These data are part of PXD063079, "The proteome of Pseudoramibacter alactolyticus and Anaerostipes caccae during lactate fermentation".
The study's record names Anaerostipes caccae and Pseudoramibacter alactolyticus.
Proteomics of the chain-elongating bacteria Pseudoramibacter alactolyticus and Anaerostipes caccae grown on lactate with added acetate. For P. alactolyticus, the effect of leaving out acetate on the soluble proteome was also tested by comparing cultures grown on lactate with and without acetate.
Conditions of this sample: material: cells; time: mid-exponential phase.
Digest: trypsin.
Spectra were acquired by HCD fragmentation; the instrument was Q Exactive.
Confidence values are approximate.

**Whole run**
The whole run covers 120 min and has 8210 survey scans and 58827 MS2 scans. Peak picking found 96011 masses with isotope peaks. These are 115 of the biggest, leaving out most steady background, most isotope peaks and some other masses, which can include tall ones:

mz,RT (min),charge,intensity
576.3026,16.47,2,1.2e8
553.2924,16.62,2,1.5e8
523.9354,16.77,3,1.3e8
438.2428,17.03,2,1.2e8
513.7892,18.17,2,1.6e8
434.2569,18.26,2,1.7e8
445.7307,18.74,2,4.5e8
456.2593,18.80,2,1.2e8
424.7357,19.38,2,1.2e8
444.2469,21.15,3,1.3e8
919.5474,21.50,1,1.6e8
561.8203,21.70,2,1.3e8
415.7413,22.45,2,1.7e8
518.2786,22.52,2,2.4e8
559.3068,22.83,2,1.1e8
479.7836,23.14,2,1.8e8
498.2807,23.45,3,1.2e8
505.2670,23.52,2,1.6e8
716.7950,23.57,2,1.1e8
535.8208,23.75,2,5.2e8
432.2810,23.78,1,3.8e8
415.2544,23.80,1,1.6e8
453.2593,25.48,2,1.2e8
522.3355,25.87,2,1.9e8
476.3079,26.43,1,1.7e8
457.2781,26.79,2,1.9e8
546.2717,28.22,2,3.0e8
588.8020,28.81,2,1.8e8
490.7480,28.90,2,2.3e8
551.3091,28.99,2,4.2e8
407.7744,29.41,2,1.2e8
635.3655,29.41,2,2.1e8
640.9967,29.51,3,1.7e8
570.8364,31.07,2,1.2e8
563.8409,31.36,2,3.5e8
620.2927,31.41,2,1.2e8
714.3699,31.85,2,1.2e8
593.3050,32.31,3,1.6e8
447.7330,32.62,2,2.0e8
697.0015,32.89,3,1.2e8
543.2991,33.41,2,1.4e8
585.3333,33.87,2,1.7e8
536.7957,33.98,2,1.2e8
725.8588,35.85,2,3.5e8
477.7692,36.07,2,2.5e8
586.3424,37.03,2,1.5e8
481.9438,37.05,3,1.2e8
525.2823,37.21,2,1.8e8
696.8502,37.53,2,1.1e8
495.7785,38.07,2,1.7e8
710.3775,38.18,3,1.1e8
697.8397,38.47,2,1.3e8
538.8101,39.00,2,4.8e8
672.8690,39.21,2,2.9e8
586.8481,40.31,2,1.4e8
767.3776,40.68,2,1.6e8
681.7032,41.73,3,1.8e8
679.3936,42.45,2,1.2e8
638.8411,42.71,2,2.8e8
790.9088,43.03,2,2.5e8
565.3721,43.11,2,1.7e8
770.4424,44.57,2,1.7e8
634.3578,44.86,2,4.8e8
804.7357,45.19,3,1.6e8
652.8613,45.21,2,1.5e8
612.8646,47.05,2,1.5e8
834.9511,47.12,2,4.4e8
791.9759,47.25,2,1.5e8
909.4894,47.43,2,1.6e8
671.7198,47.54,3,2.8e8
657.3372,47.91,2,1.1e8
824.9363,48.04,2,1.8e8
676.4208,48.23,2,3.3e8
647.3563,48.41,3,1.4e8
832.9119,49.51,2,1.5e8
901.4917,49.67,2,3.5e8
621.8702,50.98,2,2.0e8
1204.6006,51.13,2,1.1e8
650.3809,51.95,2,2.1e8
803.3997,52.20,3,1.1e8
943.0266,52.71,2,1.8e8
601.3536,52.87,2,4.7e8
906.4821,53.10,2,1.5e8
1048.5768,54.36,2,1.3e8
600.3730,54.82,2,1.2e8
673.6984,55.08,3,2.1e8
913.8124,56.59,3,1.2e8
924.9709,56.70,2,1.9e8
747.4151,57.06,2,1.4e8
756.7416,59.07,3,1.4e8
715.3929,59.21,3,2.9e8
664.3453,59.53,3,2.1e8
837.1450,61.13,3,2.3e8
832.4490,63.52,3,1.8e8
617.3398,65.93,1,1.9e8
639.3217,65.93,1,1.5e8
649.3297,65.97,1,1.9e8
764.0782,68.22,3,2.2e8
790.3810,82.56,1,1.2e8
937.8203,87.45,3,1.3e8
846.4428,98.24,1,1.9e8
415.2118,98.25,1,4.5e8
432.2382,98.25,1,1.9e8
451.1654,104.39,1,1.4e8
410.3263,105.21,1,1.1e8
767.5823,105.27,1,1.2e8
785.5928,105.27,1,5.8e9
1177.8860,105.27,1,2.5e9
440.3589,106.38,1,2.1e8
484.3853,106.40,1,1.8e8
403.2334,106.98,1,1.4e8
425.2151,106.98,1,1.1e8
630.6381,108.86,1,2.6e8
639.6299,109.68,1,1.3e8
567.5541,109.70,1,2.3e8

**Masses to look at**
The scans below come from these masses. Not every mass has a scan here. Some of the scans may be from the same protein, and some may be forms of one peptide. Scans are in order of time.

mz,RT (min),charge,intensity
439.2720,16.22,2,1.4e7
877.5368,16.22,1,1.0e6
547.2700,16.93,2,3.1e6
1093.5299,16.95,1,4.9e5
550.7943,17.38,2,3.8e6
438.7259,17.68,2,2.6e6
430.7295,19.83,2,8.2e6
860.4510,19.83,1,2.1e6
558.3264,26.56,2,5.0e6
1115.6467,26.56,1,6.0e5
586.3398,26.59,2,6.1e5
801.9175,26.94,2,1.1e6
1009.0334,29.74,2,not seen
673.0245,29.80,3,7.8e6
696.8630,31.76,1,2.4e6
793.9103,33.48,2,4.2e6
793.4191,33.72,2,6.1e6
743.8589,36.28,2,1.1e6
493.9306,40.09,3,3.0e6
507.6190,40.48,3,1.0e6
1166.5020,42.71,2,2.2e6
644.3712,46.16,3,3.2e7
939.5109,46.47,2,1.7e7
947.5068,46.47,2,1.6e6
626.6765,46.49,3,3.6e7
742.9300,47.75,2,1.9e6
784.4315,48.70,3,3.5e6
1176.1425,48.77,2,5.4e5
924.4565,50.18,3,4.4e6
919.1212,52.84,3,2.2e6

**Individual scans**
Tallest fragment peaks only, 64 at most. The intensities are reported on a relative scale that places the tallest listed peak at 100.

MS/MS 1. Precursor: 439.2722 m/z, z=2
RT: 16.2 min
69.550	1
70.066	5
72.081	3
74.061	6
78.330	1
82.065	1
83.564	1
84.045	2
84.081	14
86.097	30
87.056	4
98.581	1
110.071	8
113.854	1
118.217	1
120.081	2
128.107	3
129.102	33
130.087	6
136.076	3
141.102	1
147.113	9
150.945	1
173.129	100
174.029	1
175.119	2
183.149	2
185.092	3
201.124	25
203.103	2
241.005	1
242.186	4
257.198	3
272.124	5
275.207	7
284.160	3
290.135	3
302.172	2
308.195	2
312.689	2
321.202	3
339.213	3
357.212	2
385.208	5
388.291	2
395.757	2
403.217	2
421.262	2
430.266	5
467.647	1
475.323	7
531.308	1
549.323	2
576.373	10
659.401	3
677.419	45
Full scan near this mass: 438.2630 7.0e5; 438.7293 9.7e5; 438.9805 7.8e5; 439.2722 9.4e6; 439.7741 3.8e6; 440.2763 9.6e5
Top hit: SLTTSLKK
Match probability: 99%
Runners-up: -
From: Large ribosomal subunit protein uL2 (rplB, B0MGU0, Anaerostipes caccae)
Fragment matches:
74.061	immonium T
84.081	immonium K-NH3
86.097	immonium L/I
129.102	y1-H2O
130.087	y1-NH3
147.113	y1
173.129	a2
185.092	internal-TT-H2O
201.124	b2
203.103	internal-TT
242.186	internal-LK
257.198	y2-H2O
272.124	internal-TTS-H2O
275.207	y2
284.160	b3-H2O
290.135	internal-TTS
302.172	b3
339.213	y6^2+
357.212	b7-H2O^2+
385.208	b4-H2O
388.291	y3
395.757	y7^2+
403.217	b4
430.266	precursor-H2O^2+
475.323	y4
576.373	y5
659.401	y6-H2O
677.419	y6

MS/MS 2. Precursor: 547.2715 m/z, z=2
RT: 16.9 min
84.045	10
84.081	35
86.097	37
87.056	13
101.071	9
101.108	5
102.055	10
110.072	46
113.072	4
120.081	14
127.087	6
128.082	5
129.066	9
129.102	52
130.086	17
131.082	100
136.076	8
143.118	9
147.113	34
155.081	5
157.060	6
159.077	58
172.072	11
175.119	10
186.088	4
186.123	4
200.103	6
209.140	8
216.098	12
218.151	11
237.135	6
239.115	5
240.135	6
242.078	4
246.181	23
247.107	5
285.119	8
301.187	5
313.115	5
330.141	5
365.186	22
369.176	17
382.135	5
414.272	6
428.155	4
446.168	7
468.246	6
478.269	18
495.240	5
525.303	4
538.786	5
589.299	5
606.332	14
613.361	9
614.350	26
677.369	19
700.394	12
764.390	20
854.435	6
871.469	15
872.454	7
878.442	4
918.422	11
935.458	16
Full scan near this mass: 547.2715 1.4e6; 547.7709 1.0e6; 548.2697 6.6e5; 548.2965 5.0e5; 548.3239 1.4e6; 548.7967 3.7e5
Top hit: SAGNSAQLM[+15.9949]AK
Match probability: 99%
Runners-up: -
From: Large ribosomal subunit protein uL2 (rplB, B0MGU0, Anaerostipes caccae)
Fragment matches:
84.045	immonium Q-NH3
84.081	immonium K-NH3
86.097	immonium L/I
87.056	immonium N
101.071	immonium Q
101.108	immonium K
129.066	internal-AG
129.102	y1-H2O
130.086	y1-NH3
131.082	a2
147.113	y1
159.077	b2
172.072	internal-GN
200.103	internal-AQ
216.098	b3
218.151	y2
301.187	y3-CH4SO
313.115	b4-NH3
330.141	b4
365.186	y3
414.272	y4-CH4SO
478.269	y4
495.240	y10-NH3^2+
589.299	y5-NH3
606.332	y5
677.369	y6
764.390	y7
871.469	y9-CH4SO
878.442	y8
935.458	y9

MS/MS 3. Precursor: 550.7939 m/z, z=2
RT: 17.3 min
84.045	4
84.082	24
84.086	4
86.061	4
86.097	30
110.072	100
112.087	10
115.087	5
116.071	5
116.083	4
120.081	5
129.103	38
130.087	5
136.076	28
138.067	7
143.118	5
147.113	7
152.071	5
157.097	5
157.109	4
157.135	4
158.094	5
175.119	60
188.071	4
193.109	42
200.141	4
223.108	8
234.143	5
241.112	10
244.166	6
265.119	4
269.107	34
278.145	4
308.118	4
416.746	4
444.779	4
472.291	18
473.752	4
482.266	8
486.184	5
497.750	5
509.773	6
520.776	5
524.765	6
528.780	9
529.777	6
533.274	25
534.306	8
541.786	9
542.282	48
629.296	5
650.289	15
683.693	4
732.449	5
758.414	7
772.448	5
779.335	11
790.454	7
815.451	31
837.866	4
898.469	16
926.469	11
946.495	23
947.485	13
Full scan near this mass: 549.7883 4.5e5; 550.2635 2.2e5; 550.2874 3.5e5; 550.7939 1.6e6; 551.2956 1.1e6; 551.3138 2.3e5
Top hit: HMGFRPTVR
Match probability: 60%
Runners-up: something else (confidence 40%)
From: Large ribosomal subunit protein uL2 (rplB, B0MGU0, Anaerostipes caccae), if the peptide is right
Fragment matches:
110.072	immonium H
112.087	immonium R-NH3
120.081	immonium F
157.109	y1-H2O
158.094	y1-NH3
175.119	y1
241.112	a2
269.107	b2
308.118	b3-H2O
416.746	y7^2+
472.291	y4
473.752	y8-NH3^2+
482.266	y8^2+
541.786	precursor-H2O^2+
542.282	precursor-NH3^2+
629.296	b5
815.451	y7-NH3
898.469	a8
926.469	b8
946.495	y8-NH3

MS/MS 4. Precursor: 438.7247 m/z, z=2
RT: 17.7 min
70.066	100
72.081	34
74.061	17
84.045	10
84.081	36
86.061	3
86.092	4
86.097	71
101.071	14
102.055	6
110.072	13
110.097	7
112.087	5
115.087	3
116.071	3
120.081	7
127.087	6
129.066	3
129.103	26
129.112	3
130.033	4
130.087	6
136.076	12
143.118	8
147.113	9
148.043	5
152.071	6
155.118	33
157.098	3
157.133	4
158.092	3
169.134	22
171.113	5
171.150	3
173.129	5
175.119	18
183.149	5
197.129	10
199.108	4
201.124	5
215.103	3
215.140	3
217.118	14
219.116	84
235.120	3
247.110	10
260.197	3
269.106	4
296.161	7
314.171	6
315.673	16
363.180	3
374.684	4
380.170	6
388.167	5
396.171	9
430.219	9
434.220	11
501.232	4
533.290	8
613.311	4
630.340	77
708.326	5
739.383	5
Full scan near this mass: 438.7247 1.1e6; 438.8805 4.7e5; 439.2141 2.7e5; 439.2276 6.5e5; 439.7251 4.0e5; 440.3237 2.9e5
Top hit: M[+15.9949]VPVVC[+57.0215]R
Match probability: 98%
Runners-up: -
From: Large ribosomal subunit protein uL2 (rplB, B0MGU0, Anaerostipes caccae)
Fragment matches:
70.066	immonium P
72.081	immonium V
112.087	immonium R-NH3
129.112	immonium R
158.092	y1-NH3
169.134	internal-VP-CO
175.119	y1
197.129	internal-VP
219.116	a2
247.110	b2
315.673	y5^2+
434.220	y3
533.290	y4
613.311	y5-NH3
630.340	y5

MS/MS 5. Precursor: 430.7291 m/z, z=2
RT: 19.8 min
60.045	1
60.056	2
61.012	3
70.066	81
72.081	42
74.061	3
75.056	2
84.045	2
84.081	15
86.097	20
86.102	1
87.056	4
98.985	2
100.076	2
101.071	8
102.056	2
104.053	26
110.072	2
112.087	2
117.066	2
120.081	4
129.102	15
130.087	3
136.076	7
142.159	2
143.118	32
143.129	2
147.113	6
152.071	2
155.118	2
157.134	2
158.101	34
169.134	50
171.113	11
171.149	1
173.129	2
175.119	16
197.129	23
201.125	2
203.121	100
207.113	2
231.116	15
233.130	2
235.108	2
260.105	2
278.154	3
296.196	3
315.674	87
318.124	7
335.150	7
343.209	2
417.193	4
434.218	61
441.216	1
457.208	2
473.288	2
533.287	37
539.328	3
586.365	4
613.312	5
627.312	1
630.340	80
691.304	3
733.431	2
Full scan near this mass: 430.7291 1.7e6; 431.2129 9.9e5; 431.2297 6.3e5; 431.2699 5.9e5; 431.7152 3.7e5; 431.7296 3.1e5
Against scan 4, this peptide measures about 15.99 Da lighter. Recurring here: that scan's y1, y3, y4, y5 and y5^2+. Moved by the same mass: scan 4's b2 to 231.116.
Top hit: MVPVVC[+57.0215]R
Match probability: 99%
Runners-up: -
From: Large ribosomal subunit protein uL2 (rplB, B0MGU0, Anaerostipes caccae)
Fragment matches:
70.066	immonium P
72.081	immonium V
104.053	immonium M
112.087	immonium R-NH3
169.134	internal-VP-CO
175.119	y1
197.129	internal-VP
203.121	a2
231.116	b2
260.105	internal-VC[+57.0215]
296.196	internal-VPV
315.674	y5^2+
318.124	y2-NH3
335.150	y2
417.193	y3-NH3
434.218	y3
533.287	y4
613.312	y5-NH3
630.340	y5

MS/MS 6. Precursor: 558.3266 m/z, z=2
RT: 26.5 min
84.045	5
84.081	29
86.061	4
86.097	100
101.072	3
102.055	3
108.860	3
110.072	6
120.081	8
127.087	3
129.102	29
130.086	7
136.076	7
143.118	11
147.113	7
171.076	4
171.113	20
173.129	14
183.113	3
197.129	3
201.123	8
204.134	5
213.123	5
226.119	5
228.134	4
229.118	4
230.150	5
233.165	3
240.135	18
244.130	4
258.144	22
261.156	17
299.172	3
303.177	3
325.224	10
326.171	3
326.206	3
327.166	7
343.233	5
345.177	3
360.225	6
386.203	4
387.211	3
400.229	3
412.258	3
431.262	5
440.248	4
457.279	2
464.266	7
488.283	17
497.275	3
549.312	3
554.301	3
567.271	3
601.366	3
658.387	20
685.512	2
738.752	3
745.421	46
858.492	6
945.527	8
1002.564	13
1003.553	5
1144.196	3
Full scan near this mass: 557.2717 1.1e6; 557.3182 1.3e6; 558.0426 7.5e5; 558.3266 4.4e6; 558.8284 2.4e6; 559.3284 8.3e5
Top hit: LGSLSGIGAVNK
Match probability: 99%
Runners-up: -
From: PPC domain-containing protein (ANACAC_02737, B0MGL9, Anaerostipes caccae)
Fragment matches:
84.081	immonium K-NH3
86.097	immonium L/I
129.102	y1-H2O
130.086	y1-NH3
143.118	a2
147.113	y1
171.113	b2
173.129	internal-SL-CO
183.113	internal-SL-H2O
201.123	internal-SL
228.134	internal-GIG
230.150	a3
240.135	b3-H2O
244.130	y2-NH3
258.144	b3
261.156	y2
299.172	internal-GIGA
345.177	internal-GSLS
360.225	y3
431.262	y4
440.248	b5-H2O
464.266	y10-H2O^2+
488.283	y5
497.275	b6-H2O
549.312	precursor-H2O^2+
601.366	y6
658.387	y7
745.421	y8
945.527	y10
1002.564	y11

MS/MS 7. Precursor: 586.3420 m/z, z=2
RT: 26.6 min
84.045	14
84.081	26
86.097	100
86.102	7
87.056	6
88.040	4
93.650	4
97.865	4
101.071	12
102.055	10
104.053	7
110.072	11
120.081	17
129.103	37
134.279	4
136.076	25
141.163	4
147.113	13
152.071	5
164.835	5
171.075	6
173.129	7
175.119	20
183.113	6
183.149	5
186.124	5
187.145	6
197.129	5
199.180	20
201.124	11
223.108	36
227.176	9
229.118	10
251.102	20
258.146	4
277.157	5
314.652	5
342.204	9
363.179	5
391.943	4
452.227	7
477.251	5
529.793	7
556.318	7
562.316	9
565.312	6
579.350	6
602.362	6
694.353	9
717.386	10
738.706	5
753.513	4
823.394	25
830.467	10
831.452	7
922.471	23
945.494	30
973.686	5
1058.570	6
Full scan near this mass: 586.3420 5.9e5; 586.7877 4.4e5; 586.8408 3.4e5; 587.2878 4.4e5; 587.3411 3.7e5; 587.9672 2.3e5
Top hit: ILDIDGKLER
Match probability: 99%
Runners-up: -
From: Stage 0 sporulation protein A homolog (ANACAC_02432, B0MF97, Anaerostipes caccae)
Fragment matches:
84.045	immonium E-H2O
84.081	immonium K-NH3
86.097	immonium L/I
88.040	immonium D
102.055	immonium E
175.119	y1
199.180	a2
227.176	b2
342.204	b3
529.793	y9^2+
602.362	y5
717.386	y6
830.467	y7
945.494	y8
1058.570	y9

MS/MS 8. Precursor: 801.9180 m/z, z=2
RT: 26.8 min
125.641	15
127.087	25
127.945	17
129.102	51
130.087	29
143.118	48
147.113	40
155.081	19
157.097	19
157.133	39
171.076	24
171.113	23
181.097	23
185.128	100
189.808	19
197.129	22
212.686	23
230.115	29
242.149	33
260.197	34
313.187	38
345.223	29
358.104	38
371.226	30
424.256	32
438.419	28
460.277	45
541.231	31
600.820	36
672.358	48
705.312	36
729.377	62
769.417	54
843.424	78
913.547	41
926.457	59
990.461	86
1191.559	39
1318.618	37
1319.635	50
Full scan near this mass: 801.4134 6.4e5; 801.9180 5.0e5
Top hit: LAVGATVM[+15.9949]NGPDAEIK at M+1
Match probability: 99%
Runners-up: -
From: Large ribosomal subunit protein uL2 (rplB, B0MGU0, Anaerostipes caccae)
Fragment matches:
127.087	internal-GP-CO
129.102	y1-H2O
130.087	y1-NH3
143.118	internal-AV-CO
147.113	y1
155.081	internal-GP
157.097	internal-VG
157.133	a2
171.113	internal-AV
185.128	b2
230.115	internal-GAT
260.197	y2
371.226	y3-H2O
460.277	y4
672.358	y6
729.377	y7
769.417	precursor-CH4SO^2+
843.424	y8
926.457	y9-CH4SO
990.461	y9
1318.618	y13

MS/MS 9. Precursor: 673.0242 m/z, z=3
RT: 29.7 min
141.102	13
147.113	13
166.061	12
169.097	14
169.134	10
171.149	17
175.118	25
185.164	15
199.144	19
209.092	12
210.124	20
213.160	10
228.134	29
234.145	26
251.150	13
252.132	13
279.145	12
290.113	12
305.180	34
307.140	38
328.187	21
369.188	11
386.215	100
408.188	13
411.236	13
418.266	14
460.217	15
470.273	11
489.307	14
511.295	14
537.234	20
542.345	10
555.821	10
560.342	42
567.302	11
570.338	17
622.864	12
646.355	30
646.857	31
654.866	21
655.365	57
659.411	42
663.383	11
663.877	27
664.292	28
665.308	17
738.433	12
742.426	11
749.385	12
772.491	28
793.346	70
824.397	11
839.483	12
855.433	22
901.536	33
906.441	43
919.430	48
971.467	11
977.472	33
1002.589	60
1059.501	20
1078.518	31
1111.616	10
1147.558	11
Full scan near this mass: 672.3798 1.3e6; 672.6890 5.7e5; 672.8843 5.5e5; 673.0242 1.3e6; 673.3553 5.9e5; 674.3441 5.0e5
Top hit: RKDGIPATVTAIEYDPNR at M+1
Match probability: 99%
Runners-up: -
From: Large ribosomal subunit protein uL2 (rplB, B0MGU0, Anaerostipes caccae)
Fragment matches:
175.118	y1
369.188	y3-NH3
386.215	y3
411.236	b8-H2O^2+
511.295	b10-H2O^2+
542.345	a5
555.821	b11^2+
570.338	b5
664.292	y5
738.433	b7
793.346	y6
839.483	b8
855.433	b16-H2O^2+
906.441	y7
977.472	y8
1078.518	y9

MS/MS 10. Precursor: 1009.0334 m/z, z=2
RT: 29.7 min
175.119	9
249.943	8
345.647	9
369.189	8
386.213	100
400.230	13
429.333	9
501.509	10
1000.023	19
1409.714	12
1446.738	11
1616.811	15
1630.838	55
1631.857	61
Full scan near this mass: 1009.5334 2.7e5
Top hit: RKDGIPATVTAIEYDPNR at M+1
Match probability: 60%
Runners-up: something else (confidence 40%)
From: Large ribosomal subunit protein uL2 (rplB, B0MGU0, Anaerostipes caccae), if the peptide is right
Fragment matches:
175.119	y1
369.189	y3-NH3
386.213	y3
400.230	b3
1000.023	precursor-NH3^2+
1446.738	y13
1616.811	y15
1630.838	b15

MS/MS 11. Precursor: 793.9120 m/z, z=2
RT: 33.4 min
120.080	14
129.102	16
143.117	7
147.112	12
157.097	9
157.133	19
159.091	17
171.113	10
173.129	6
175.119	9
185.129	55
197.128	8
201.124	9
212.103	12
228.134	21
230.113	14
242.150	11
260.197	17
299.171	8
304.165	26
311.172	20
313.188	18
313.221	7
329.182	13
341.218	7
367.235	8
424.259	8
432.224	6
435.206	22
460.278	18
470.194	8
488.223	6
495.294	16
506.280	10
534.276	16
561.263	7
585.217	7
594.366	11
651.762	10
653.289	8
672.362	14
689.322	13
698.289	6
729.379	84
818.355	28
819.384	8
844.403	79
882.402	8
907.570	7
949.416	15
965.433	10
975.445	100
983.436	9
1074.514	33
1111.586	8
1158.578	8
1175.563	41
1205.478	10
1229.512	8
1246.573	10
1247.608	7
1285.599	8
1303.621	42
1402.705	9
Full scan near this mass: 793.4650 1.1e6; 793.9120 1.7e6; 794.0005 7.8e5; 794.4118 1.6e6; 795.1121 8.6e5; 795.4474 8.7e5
Top hit: LAVGATVMN[+0.9840]GPDAEIK
Match probability: 99%
Runners-up: -
From: Large ribosomal subunit protein uL2 (rplB, B0MGU0, Anaerostipes caccae)
Fragment matches:
129.102	y1-H2O
143.117	internal-AV-CO
147.112	y1
157.097	internal-VG
157.133	a2
171.113	internal-AV
173.129	internal-TV-CO
185.129	b2
201.124	internal-TV
212.103	internal-GAT-H2O
228.134	internal-AVG
230.113	internal-GAT
260.197	y2
299.171	internal-AVGA
313.221	a4
329.182	internal-VGAT
341.218	b4
460.278	y4
488.223	y9^2+
495.294	b6-H2O
594.366	b7-H2O
672.362	y6
729.379	y7
844.403	y8
975.445	y9
1074.514	y10
1175.563	y11
1285.599	y13-H2O
1303.621	y13
1402.705	y14

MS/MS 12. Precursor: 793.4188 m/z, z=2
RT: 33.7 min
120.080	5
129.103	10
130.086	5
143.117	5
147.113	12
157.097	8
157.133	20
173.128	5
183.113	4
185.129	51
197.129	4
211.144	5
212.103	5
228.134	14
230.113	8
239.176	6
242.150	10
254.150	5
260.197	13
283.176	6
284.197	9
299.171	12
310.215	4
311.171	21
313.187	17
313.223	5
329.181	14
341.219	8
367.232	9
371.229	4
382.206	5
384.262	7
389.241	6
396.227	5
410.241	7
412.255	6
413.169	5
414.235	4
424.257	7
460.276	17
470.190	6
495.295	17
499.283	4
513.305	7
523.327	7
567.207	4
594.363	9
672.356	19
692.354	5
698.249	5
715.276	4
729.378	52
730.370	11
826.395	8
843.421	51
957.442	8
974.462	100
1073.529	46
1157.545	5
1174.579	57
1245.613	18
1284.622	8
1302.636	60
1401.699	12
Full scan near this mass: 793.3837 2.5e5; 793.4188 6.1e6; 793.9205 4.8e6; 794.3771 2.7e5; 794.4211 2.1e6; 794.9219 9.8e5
Compared with scan 11, this peptide measures about 0.99 Da lighter. Recurring here: that scan's b2, b4, y1, y2, y4, y6 and y7. Moved by the same mass: that scan's y8 to 843.421, y9 to 974.462, y10 to 1073.529, y11 to 1174.579, y13 to 1302.636.
Top hit: LAVGATVMNGPDAEIK
Match probability: 99%
Runners-up: -
From: Large ribosomal subunit protein uL2 (rplB, B0MGU0, Anaerostipes caccae)
Fragment matches:
129.103	y1-H2O
130.086	y1-NH3
147.113	y1
157.097	internal-VG
157.133	a2
185.129	b2
212.103	internal-GAT-H2O
228.134	internal-AVG
230.113	internal-GAT
260.197	y2
284.197	b3
299.171	internal-AVGA
313.223	a4
329.181	internal-VGAT
341.219	b4
371.229	y3-H2O
384.262	a5
389.241	y3
412.255	b5
413.169	internal-PDAE
460.276	y4
495.295	b6-H2O
513.305	b6
594.363	b7-H2O
672.356	y6
692.354	y14-H2O^2+
729.378	y7
826.395	y8-NH3
843.421	y8
957.442	y9-NH3
974.462	y9
1073.529	y10
1157.545	y11-NH3
1174.579	y11
1245.613	y12
1284.622	y13-H2O
1302.636	y13
1401.699	y14

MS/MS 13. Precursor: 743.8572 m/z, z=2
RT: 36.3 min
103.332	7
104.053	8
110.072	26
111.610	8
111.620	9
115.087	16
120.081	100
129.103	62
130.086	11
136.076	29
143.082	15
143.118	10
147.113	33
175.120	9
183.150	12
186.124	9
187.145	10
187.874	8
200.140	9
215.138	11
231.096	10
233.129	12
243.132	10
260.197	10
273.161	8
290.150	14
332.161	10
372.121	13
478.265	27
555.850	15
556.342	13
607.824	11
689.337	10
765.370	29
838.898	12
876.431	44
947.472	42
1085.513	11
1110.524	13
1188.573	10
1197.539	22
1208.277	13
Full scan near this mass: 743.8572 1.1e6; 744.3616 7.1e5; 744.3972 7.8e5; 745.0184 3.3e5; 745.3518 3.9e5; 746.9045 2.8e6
Top hit: AAFSYAGLEEATEK
Match probability: 90%
Runners-up: -
From: YqzN/YkzM domain-containing protein (ANACAC_00612, B0MAN7, Anaerostipes caccae)
Fragment matches:
115.087	a2
120.081	immonium F
129.103	y1-H2O
130.086	y1-NH3
136.076	immonium Y
143.082	b2
147.113	y1
215.138	internal-LE-CO
231.096	internal-TE
243.132	internal-LE
290.150	b3
876.431	y8
947.472	y9
1110.524	b11

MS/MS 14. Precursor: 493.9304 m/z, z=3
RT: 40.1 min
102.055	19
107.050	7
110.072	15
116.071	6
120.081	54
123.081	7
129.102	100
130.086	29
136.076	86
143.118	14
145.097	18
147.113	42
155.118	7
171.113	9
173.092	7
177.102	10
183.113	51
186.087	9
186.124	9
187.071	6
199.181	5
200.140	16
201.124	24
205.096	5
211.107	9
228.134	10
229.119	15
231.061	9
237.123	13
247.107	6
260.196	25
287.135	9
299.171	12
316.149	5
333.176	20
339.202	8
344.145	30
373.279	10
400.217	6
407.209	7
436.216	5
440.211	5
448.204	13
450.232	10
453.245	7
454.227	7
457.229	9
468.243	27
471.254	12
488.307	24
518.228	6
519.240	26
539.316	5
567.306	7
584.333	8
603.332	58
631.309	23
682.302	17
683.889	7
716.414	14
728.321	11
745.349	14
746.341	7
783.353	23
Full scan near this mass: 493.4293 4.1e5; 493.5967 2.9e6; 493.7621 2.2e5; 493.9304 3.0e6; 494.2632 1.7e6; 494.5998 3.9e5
Top hit: TANIALLTYADGEK
Match probability: 99%
Runners-up: -
From: Large ribosomal subunit protein uL2 (rplB, B0MGU0, Anaerostipes caccae)
Fragment matches:
102.055	immonium E
129.102	y1-H2O
130.086	y1-NH3
136.076	immonium Y
145.097	a2
147.113	y1
173.092	b2
287.135	b3
299.171	internal-ANI
316.149	y3-NH3
333.176	y3
400.217	b4
440.211	y8-NH3^2+
448.204	y4
453.245	b5-H2O
454.227	b5-NH3
471.254	b5
519.240	y5
567.306	b6-NH3
584.333	b6
682.302	y6
783.353	y7

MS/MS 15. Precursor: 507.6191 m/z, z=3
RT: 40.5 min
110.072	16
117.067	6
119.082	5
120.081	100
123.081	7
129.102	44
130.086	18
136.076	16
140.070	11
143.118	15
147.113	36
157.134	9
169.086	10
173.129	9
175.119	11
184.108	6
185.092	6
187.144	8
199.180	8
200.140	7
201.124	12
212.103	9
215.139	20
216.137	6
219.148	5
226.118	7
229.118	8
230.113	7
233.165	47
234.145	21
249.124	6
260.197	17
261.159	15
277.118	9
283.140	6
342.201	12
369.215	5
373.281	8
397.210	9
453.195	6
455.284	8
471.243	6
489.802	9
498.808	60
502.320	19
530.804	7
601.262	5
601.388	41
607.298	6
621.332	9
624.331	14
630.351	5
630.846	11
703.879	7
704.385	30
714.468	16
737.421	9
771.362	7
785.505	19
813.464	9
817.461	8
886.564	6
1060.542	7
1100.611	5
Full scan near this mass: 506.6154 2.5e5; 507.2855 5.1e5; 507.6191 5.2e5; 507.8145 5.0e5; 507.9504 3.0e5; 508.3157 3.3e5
Top hit: IFEANKIDELISK at M+1
Match probability: 99%
Runners-up: -
From: Stage 0 sporulation protein A homolog (ANACAC_02432, B0MF97, Anaerostipes caccae)
Fragment matches:
120.081	immonium F
129.102	y1-H2O
130.086	y1-NH3
147.113	y1
216.137	y2-H2O
233.165	a2
234.145	y2
261.159	b2
471.243	internal-IDEL
621.332	y11-H2O^2+
630.351	y11^2+
703.879	y12^2+
704.385	y6
817.461	y7
1060.542	b9

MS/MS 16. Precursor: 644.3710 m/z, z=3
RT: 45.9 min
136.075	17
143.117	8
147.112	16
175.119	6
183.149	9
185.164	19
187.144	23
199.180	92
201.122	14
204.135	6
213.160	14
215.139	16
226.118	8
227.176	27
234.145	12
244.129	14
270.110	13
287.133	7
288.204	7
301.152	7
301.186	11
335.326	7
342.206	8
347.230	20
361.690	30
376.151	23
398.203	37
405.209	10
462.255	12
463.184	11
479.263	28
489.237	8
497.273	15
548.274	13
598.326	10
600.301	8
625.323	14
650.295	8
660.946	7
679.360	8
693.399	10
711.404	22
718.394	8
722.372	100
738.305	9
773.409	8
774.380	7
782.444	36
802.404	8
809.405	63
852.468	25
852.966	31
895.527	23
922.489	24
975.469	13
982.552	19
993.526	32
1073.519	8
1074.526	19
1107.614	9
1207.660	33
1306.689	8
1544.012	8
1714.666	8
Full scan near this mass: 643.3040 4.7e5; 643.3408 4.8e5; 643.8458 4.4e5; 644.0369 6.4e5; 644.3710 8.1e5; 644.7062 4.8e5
Top hit: no peptide assigned

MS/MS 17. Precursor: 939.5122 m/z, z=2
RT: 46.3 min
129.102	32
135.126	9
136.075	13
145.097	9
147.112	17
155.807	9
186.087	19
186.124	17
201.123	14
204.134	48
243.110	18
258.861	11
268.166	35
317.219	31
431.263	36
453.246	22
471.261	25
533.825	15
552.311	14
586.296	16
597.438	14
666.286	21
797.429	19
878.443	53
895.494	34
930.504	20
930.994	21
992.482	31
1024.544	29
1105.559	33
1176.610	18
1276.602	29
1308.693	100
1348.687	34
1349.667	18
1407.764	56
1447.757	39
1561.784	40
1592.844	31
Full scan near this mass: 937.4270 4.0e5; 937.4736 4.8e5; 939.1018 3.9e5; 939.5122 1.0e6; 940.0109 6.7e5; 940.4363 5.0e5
Top hit: ATIGQVGNIEHDLVNIGK
Match probability: 99%
Runners-up: -
From: Large ribosomal subunit protein uL2 (rplB, B0MGU0, Anaerostipes caccae)
Fragment matches:
129.102	y1-H2O
145.097	a2
147.112	y1
186.087	internal-GQ
186.124	y2-H2O
204.134	y2
268.166	b3-H2O
317.219	y3
431.263	y4
453.246	b5-H2O
471.261	b5
552.311	b6-H2O
895.494	y8
930.504	precursor-H2O^2+
930.994	precursor-NH3^2+
1024.544	y9
1308.693	y12
1348.687	b13
1407.764	y13
1447.757	b14
1592.844	y15

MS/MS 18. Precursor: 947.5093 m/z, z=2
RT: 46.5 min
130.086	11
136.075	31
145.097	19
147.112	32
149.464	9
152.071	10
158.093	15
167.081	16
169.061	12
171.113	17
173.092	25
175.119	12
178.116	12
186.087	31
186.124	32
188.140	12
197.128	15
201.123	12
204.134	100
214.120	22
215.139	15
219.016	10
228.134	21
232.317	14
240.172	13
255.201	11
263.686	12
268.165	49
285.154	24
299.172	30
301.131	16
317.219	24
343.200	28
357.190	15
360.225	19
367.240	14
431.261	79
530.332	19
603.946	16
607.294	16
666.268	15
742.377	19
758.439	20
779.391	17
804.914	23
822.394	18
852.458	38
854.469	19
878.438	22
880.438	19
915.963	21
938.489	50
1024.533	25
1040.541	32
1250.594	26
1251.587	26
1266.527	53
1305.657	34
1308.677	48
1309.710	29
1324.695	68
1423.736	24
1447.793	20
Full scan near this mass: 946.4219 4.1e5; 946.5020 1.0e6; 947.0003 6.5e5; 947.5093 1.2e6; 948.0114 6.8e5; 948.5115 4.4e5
Against scan 17, the neutral mass is about 15.99 Da heavier. Shared peaks include that scan's y1, y2, y3 and y4. Moved by the same mass: that scan's y9 to 1040.541, y12 to 1324.695, y13 to 1423.736.
Top hit: ATIGQVGNIEH[+15.9949]DLVNIGK
Match probability: 70%
Runners-up: something else (confidence 30%)
From: Large ribosomal subunit protein uL2 (rplB, B0MGU0, Anaerostipes caccae), if the peptide is right
Fragment matches:
130.086	y1-NH3
145.097	a2
147.112	y1
158.093	internal-GQ-CO
171.113	internal-IG
173.092	b2
186.087	internal-GQ
186.124	y2-H2O
197.128	internal-TI-H2O
204.134	y2
214.120	internal-VN
215.139	internal-TI
228.134	internal-QV
268.165	b3-H2O
285.154	internal-GQV
299.172	internal-IGQ
317.219	y3
343.200	b4
431.261	y4
530.332	y5
758.439	y7
804.914	y15^2+
852.458	y16-H2O^2+
854.469	b9
938.489	precursor-H2O^2+
1040.541	y9
1251.587	b12
1324.695	y12
1423.736	y13

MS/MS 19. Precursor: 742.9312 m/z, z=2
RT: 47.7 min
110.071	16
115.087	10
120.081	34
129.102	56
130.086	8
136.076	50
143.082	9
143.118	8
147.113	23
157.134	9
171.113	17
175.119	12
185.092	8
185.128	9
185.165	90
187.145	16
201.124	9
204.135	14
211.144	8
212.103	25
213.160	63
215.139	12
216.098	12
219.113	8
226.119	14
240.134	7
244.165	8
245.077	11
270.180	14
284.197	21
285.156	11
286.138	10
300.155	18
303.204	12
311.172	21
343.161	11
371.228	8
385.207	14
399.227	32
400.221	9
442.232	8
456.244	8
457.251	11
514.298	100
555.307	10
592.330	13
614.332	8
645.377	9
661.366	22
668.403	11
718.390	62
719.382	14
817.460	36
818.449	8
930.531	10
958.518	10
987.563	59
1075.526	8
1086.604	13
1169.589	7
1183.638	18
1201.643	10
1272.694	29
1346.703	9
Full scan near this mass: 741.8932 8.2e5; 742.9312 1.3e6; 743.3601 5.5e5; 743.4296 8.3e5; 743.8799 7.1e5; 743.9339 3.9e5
Top hit: VIADVGLVGFPNVGK
Match probability: 99%
Runners-up: -
From: GTPase Obg (obg, B0MCC7, Anaerostipes caccae)
Fragment matches:
120.081	immonium F
129.102	y1-H2O
130.086	y1-NH3
143.118	internal-GL-CO
147.113	y1
157.134	internal-IA-CO
171.113	internal-GL
185.128	internal-IA
185.165	a2
204.135	y2
212.103	internal-PN
213.160	b2
270.180	internal-VGL
284.197	b3
286.138	internal-ADV
300.155	internal-IAD
303.204	y3
311.172	internal-PNV
343.161	internal-ADVG
371.228	a4
385.207	internal-DVGL
399.227	b4
400.221	y4-NH3
514.298	y5
555.307	b6
592.330	y12-H2O^2+
661.366	y6
668.403	b7
718.390	y7
817.460	y8
930.531	y9
987.563	y10
1183.638	y12-H2O
1201.643	y12
1272.694	y13

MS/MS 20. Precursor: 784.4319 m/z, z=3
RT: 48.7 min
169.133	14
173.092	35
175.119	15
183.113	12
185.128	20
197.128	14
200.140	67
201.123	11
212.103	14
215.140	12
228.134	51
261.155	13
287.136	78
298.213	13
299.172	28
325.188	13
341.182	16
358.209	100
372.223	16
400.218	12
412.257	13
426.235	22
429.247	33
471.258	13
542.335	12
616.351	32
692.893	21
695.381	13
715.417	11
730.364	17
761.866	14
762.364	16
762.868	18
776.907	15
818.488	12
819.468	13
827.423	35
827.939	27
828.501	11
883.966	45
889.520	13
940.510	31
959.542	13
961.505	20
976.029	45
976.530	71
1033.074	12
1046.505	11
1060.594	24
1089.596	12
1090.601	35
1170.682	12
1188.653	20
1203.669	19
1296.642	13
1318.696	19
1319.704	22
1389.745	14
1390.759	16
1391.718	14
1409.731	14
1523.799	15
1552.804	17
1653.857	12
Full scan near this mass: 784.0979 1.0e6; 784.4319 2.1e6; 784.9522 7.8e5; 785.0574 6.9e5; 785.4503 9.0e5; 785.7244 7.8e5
Top hit: TANIALLTYADGEKAYIIAPNK at M+1
Match probability: 99%
Runners-up: -
From: Large ribosomal subunit protein uL2 (rplB, B0MGU0, Anaerostipes caccae)
Fragment matches:
173.092	b2
185.128	internal-IA
197.128	internal-LT-H2O
200.140	internal-KA
212.103	internal-PN
215.140	internal-LT
228.134	internal-NI
261.155	y2
287.136	b3
298.213	internal-IAL
299.172	internal-ANI
341.182	y3-NH3
358.209	y3
372.223	a4
400.218	b4
412.257	internal-NIAL
429.247	y4
471.258	b5
542.335	y5
695.381	y13^2+
776.907	y14^2+
818.488	y7
827.423	y15^2+
883.966	y16^2+
889.520	y8
940.510	y17^2+
961.505	b18^2+
976.029	y18^2+
976.530	y18^2+ M+1
1089.596	y20^2+
1203.669	y11
1318.696	y12
1319.704	y12 M+1
1389.745	y13
1390.759	y13 M+1
1552.804	y14
1653.857	y15

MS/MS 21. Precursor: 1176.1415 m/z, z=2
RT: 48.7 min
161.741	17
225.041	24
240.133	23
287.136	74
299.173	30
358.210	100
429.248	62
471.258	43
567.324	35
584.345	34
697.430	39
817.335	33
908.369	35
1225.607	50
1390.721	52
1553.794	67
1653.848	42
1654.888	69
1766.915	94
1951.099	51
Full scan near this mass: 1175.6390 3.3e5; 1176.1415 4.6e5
Top hit: TANIALLTYADGEKAYIIAPNK at M+1
Match probability: 90%
Runners-up: -
From: Large ribosomal subunit protein uL2 (rplB, B0MGU0, Anaerostipes caccae)
Fragment matches:
287.136	b3
299.173	internal-ANI
358.210	y3
429.248	y4
471.258	b5
567.324	b6-NH3
584.345	b6
697.430	b7
1653.848	y15
1766.915	y16

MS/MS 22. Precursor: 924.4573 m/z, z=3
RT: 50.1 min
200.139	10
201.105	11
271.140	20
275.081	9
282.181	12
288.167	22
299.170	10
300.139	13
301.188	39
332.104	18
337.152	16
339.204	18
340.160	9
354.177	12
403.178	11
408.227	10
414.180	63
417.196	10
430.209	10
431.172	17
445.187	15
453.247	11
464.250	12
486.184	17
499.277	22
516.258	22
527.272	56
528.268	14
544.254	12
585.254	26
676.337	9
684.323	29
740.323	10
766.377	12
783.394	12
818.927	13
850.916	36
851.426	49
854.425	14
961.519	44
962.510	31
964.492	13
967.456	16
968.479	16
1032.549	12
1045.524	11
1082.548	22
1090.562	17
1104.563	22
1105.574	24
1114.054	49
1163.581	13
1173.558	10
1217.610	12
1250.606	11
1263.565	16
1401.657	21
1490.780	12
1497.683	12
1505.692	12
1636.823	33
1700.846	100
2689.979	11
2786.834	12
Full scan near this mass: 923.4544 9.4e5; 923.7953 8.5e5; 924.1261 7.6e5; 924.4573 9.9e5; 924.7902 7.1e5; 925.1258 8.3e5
Top hit: VGNC[+57.0215]LPMANIPVGTEIHNIEM[+15.9949]YPGK at M+1
Match probability: 90%
Runners-up: -
From: Large ribosomal subunit protein uL2 (rplB, B0MGU0, Anaerostipes caccae)
Fragment matches:
271.140	b3
299.170	internal-ANI
300.139	internal-PMA
301.188	y3
332.104	internal-GNC[+57.0215]
403.178	a4
414.180	internal-PMAN
430.209	internal-MANI
431.172	b4
445.187	internal-GNC[+57.0215]L
464.250	y4
516.258	a5
544.254	b5
740.323	y6
850.916	y15^2+
964.492	y17^2+
967.456	y8
1114.054	y20^2+
1217.610	y10
1250.606	y22^2+
1700.846	y15

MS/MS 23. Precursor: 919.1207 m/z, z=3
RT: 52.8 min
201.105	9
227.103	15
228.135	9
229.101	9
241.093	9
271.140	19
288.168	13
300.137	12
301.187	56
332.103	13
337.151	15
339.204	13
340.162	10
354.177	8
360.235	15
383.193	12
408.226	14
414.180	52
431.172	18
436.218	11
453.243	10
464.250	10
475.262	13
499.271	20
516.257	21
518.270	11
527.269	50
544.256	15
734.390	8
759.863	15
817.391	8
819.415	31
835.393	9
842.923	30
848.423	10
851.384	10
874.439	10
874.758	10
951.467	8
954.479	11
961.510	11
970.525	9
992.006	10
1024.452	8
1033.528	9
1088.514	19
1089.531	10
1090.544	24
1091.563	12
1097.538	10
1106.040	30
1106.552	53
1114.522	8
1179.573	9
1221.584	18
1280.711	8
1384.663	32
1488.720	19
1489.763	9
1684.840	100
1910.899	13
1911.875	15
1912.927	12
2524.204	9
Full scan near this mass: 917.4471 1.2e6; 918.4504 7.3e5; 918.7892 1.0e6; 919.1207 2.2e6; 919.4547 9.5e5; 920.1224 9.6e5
Top hit: VGNC[+57.0215]LPMANIPVGTEIHNIEMYPGK at M+1
Match probability: 90%
Runners-up: -
From: Large ribosomal subunit protein uL2 (rplB, B0MGU0, Anaerostipes caccae)
Fragment matches:
271.140	b3
300.137	internal-PMA
301.187	y3
332.103	internal-GNC[+57.0215]
414.180	internal-PMAN
431.172	b4
464.250	y4
516.257	a5
527.269	internal-PMANI
544.256	b5
819.415	y7-H2O
842.923	y15^2+
951.467	y8
992.006	y18^2+
1088.514	y9
1097.538	y20-NH3^2+
1488.720	y13
1684.840	y15

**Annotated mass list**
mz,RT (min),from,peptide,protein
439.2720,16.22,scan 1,SLTTSLKK,rplB
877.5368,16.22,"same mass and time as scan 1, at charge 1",SLTTSLKK,rplB
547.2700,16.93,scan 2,SAGNSAQLM[+15.9949]AK,rplB
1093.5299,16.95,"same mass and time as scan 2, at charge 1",SAGNSAQLM[+15.9949]AK,rplB
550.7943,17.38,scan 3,HMGFRPTVR (uncertain),"rplB, if the peptide is right"
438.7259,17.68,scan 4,M[+15.9949]VPVVC[+57.0215]R,rplB
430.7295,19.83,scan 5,MVPVVC[+57.0215]R,rplB
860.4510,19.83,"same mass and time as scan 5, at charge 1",MVPVVC[+57.0215]R,rplB
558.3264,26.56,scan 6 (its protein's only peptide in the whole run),LGSLSGIGAVNK,PPC domain-containing protein (B0MGL9) (rests on one peptide)
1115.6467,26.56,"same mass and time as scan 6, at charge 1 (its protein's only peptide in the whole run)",LGSLSGIGAVNK,PPC domain-containing protein (B0MGL9) (rests on one peptide)
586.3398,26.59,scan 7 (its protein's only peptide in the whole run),ILDIDGKLER,Stage 0 sporulation protein A homolog (B0MF97) (rests on one peptide)
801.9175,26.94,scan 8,LAVGATVM[+15.9949]NGPDAEIK at M+1,rplB
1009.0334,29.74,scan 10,RKDGIPATVTAIEYDPNR at M+1 (uncertain),"rplB, if the peptide is right"
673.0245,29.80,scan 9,RKDGIPATVTAIEYDPNR at M+1,rplB
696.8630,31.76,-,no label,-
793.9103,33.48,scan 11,LAVGATVMN[+0.9840]GPDAEIK,rplB
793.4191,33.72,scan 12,LAVGATVMNGPDAEIK,rplB
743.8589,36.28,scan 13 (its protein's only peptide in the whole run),AAFSYAGLEEATEK,YqzN/YkzM domain-containing protein (B0MAN7) (rests on one peptide)
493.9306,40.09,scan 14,TANIALLTYADGEK,rplB
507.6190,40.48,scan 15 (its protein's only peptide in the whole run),IFEANKIDELISK at M+1,Stage 0 sporulation protein A homolog (B0MF97) (rests on one peptide)
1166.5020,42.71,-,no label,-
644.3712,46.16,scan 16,no label,-
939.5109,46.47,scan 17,ATIGQVGNIEHDLVNIGK,rplB
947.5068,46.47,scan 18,ATIGQVGNIEH[+15.9949]DLVNIGK (uncertain),"rplB, if the peptide is right"
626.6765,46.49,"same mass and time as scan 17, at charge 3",ATIGQVGNIEHDLVNIGK,rplB
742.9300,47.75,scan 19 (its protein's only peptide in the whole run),VIADVGLVGFPNVGK,obg (rests on one peptide)
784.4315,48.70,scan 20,TANIALLTYADGEKAYIIAPNK at M+1,rplB
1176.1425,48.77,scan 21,TANIALLTYADGEKAYIIAPNK at M+1,rplB
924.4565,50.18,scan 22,VGNC[+57.0215]LPMANIPVGTEIHNIEM[+15.9949]YPGK at M+1,rplB
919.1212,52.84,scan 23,VGNC[+57.0215]LPMANIPVGTEIHNIEMYPGK at M+1,rplB

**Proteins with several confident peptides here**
- Scans 1, 2, 4, 5, 8, 9, 11, 12, 14, 17, 20, 21, 22 and 23: 9 peptides of Large ribosomal subunit protein uL2 (rplB, B0MGU0, Anaerostipes caccae). These scans cover residues 17-24, 55-135, 142-152 and 168-192 of its 265 residues. Scans 3, 10 and 18 may belong here too.
- Scans 7 and 15: 2 peptides of Stage 0 sporulation protein A homolog (ANACAC_02432, B0MF97, Anaerostipes caccae). These scans cover residues 177-186 and 201-213 of its 221 residues.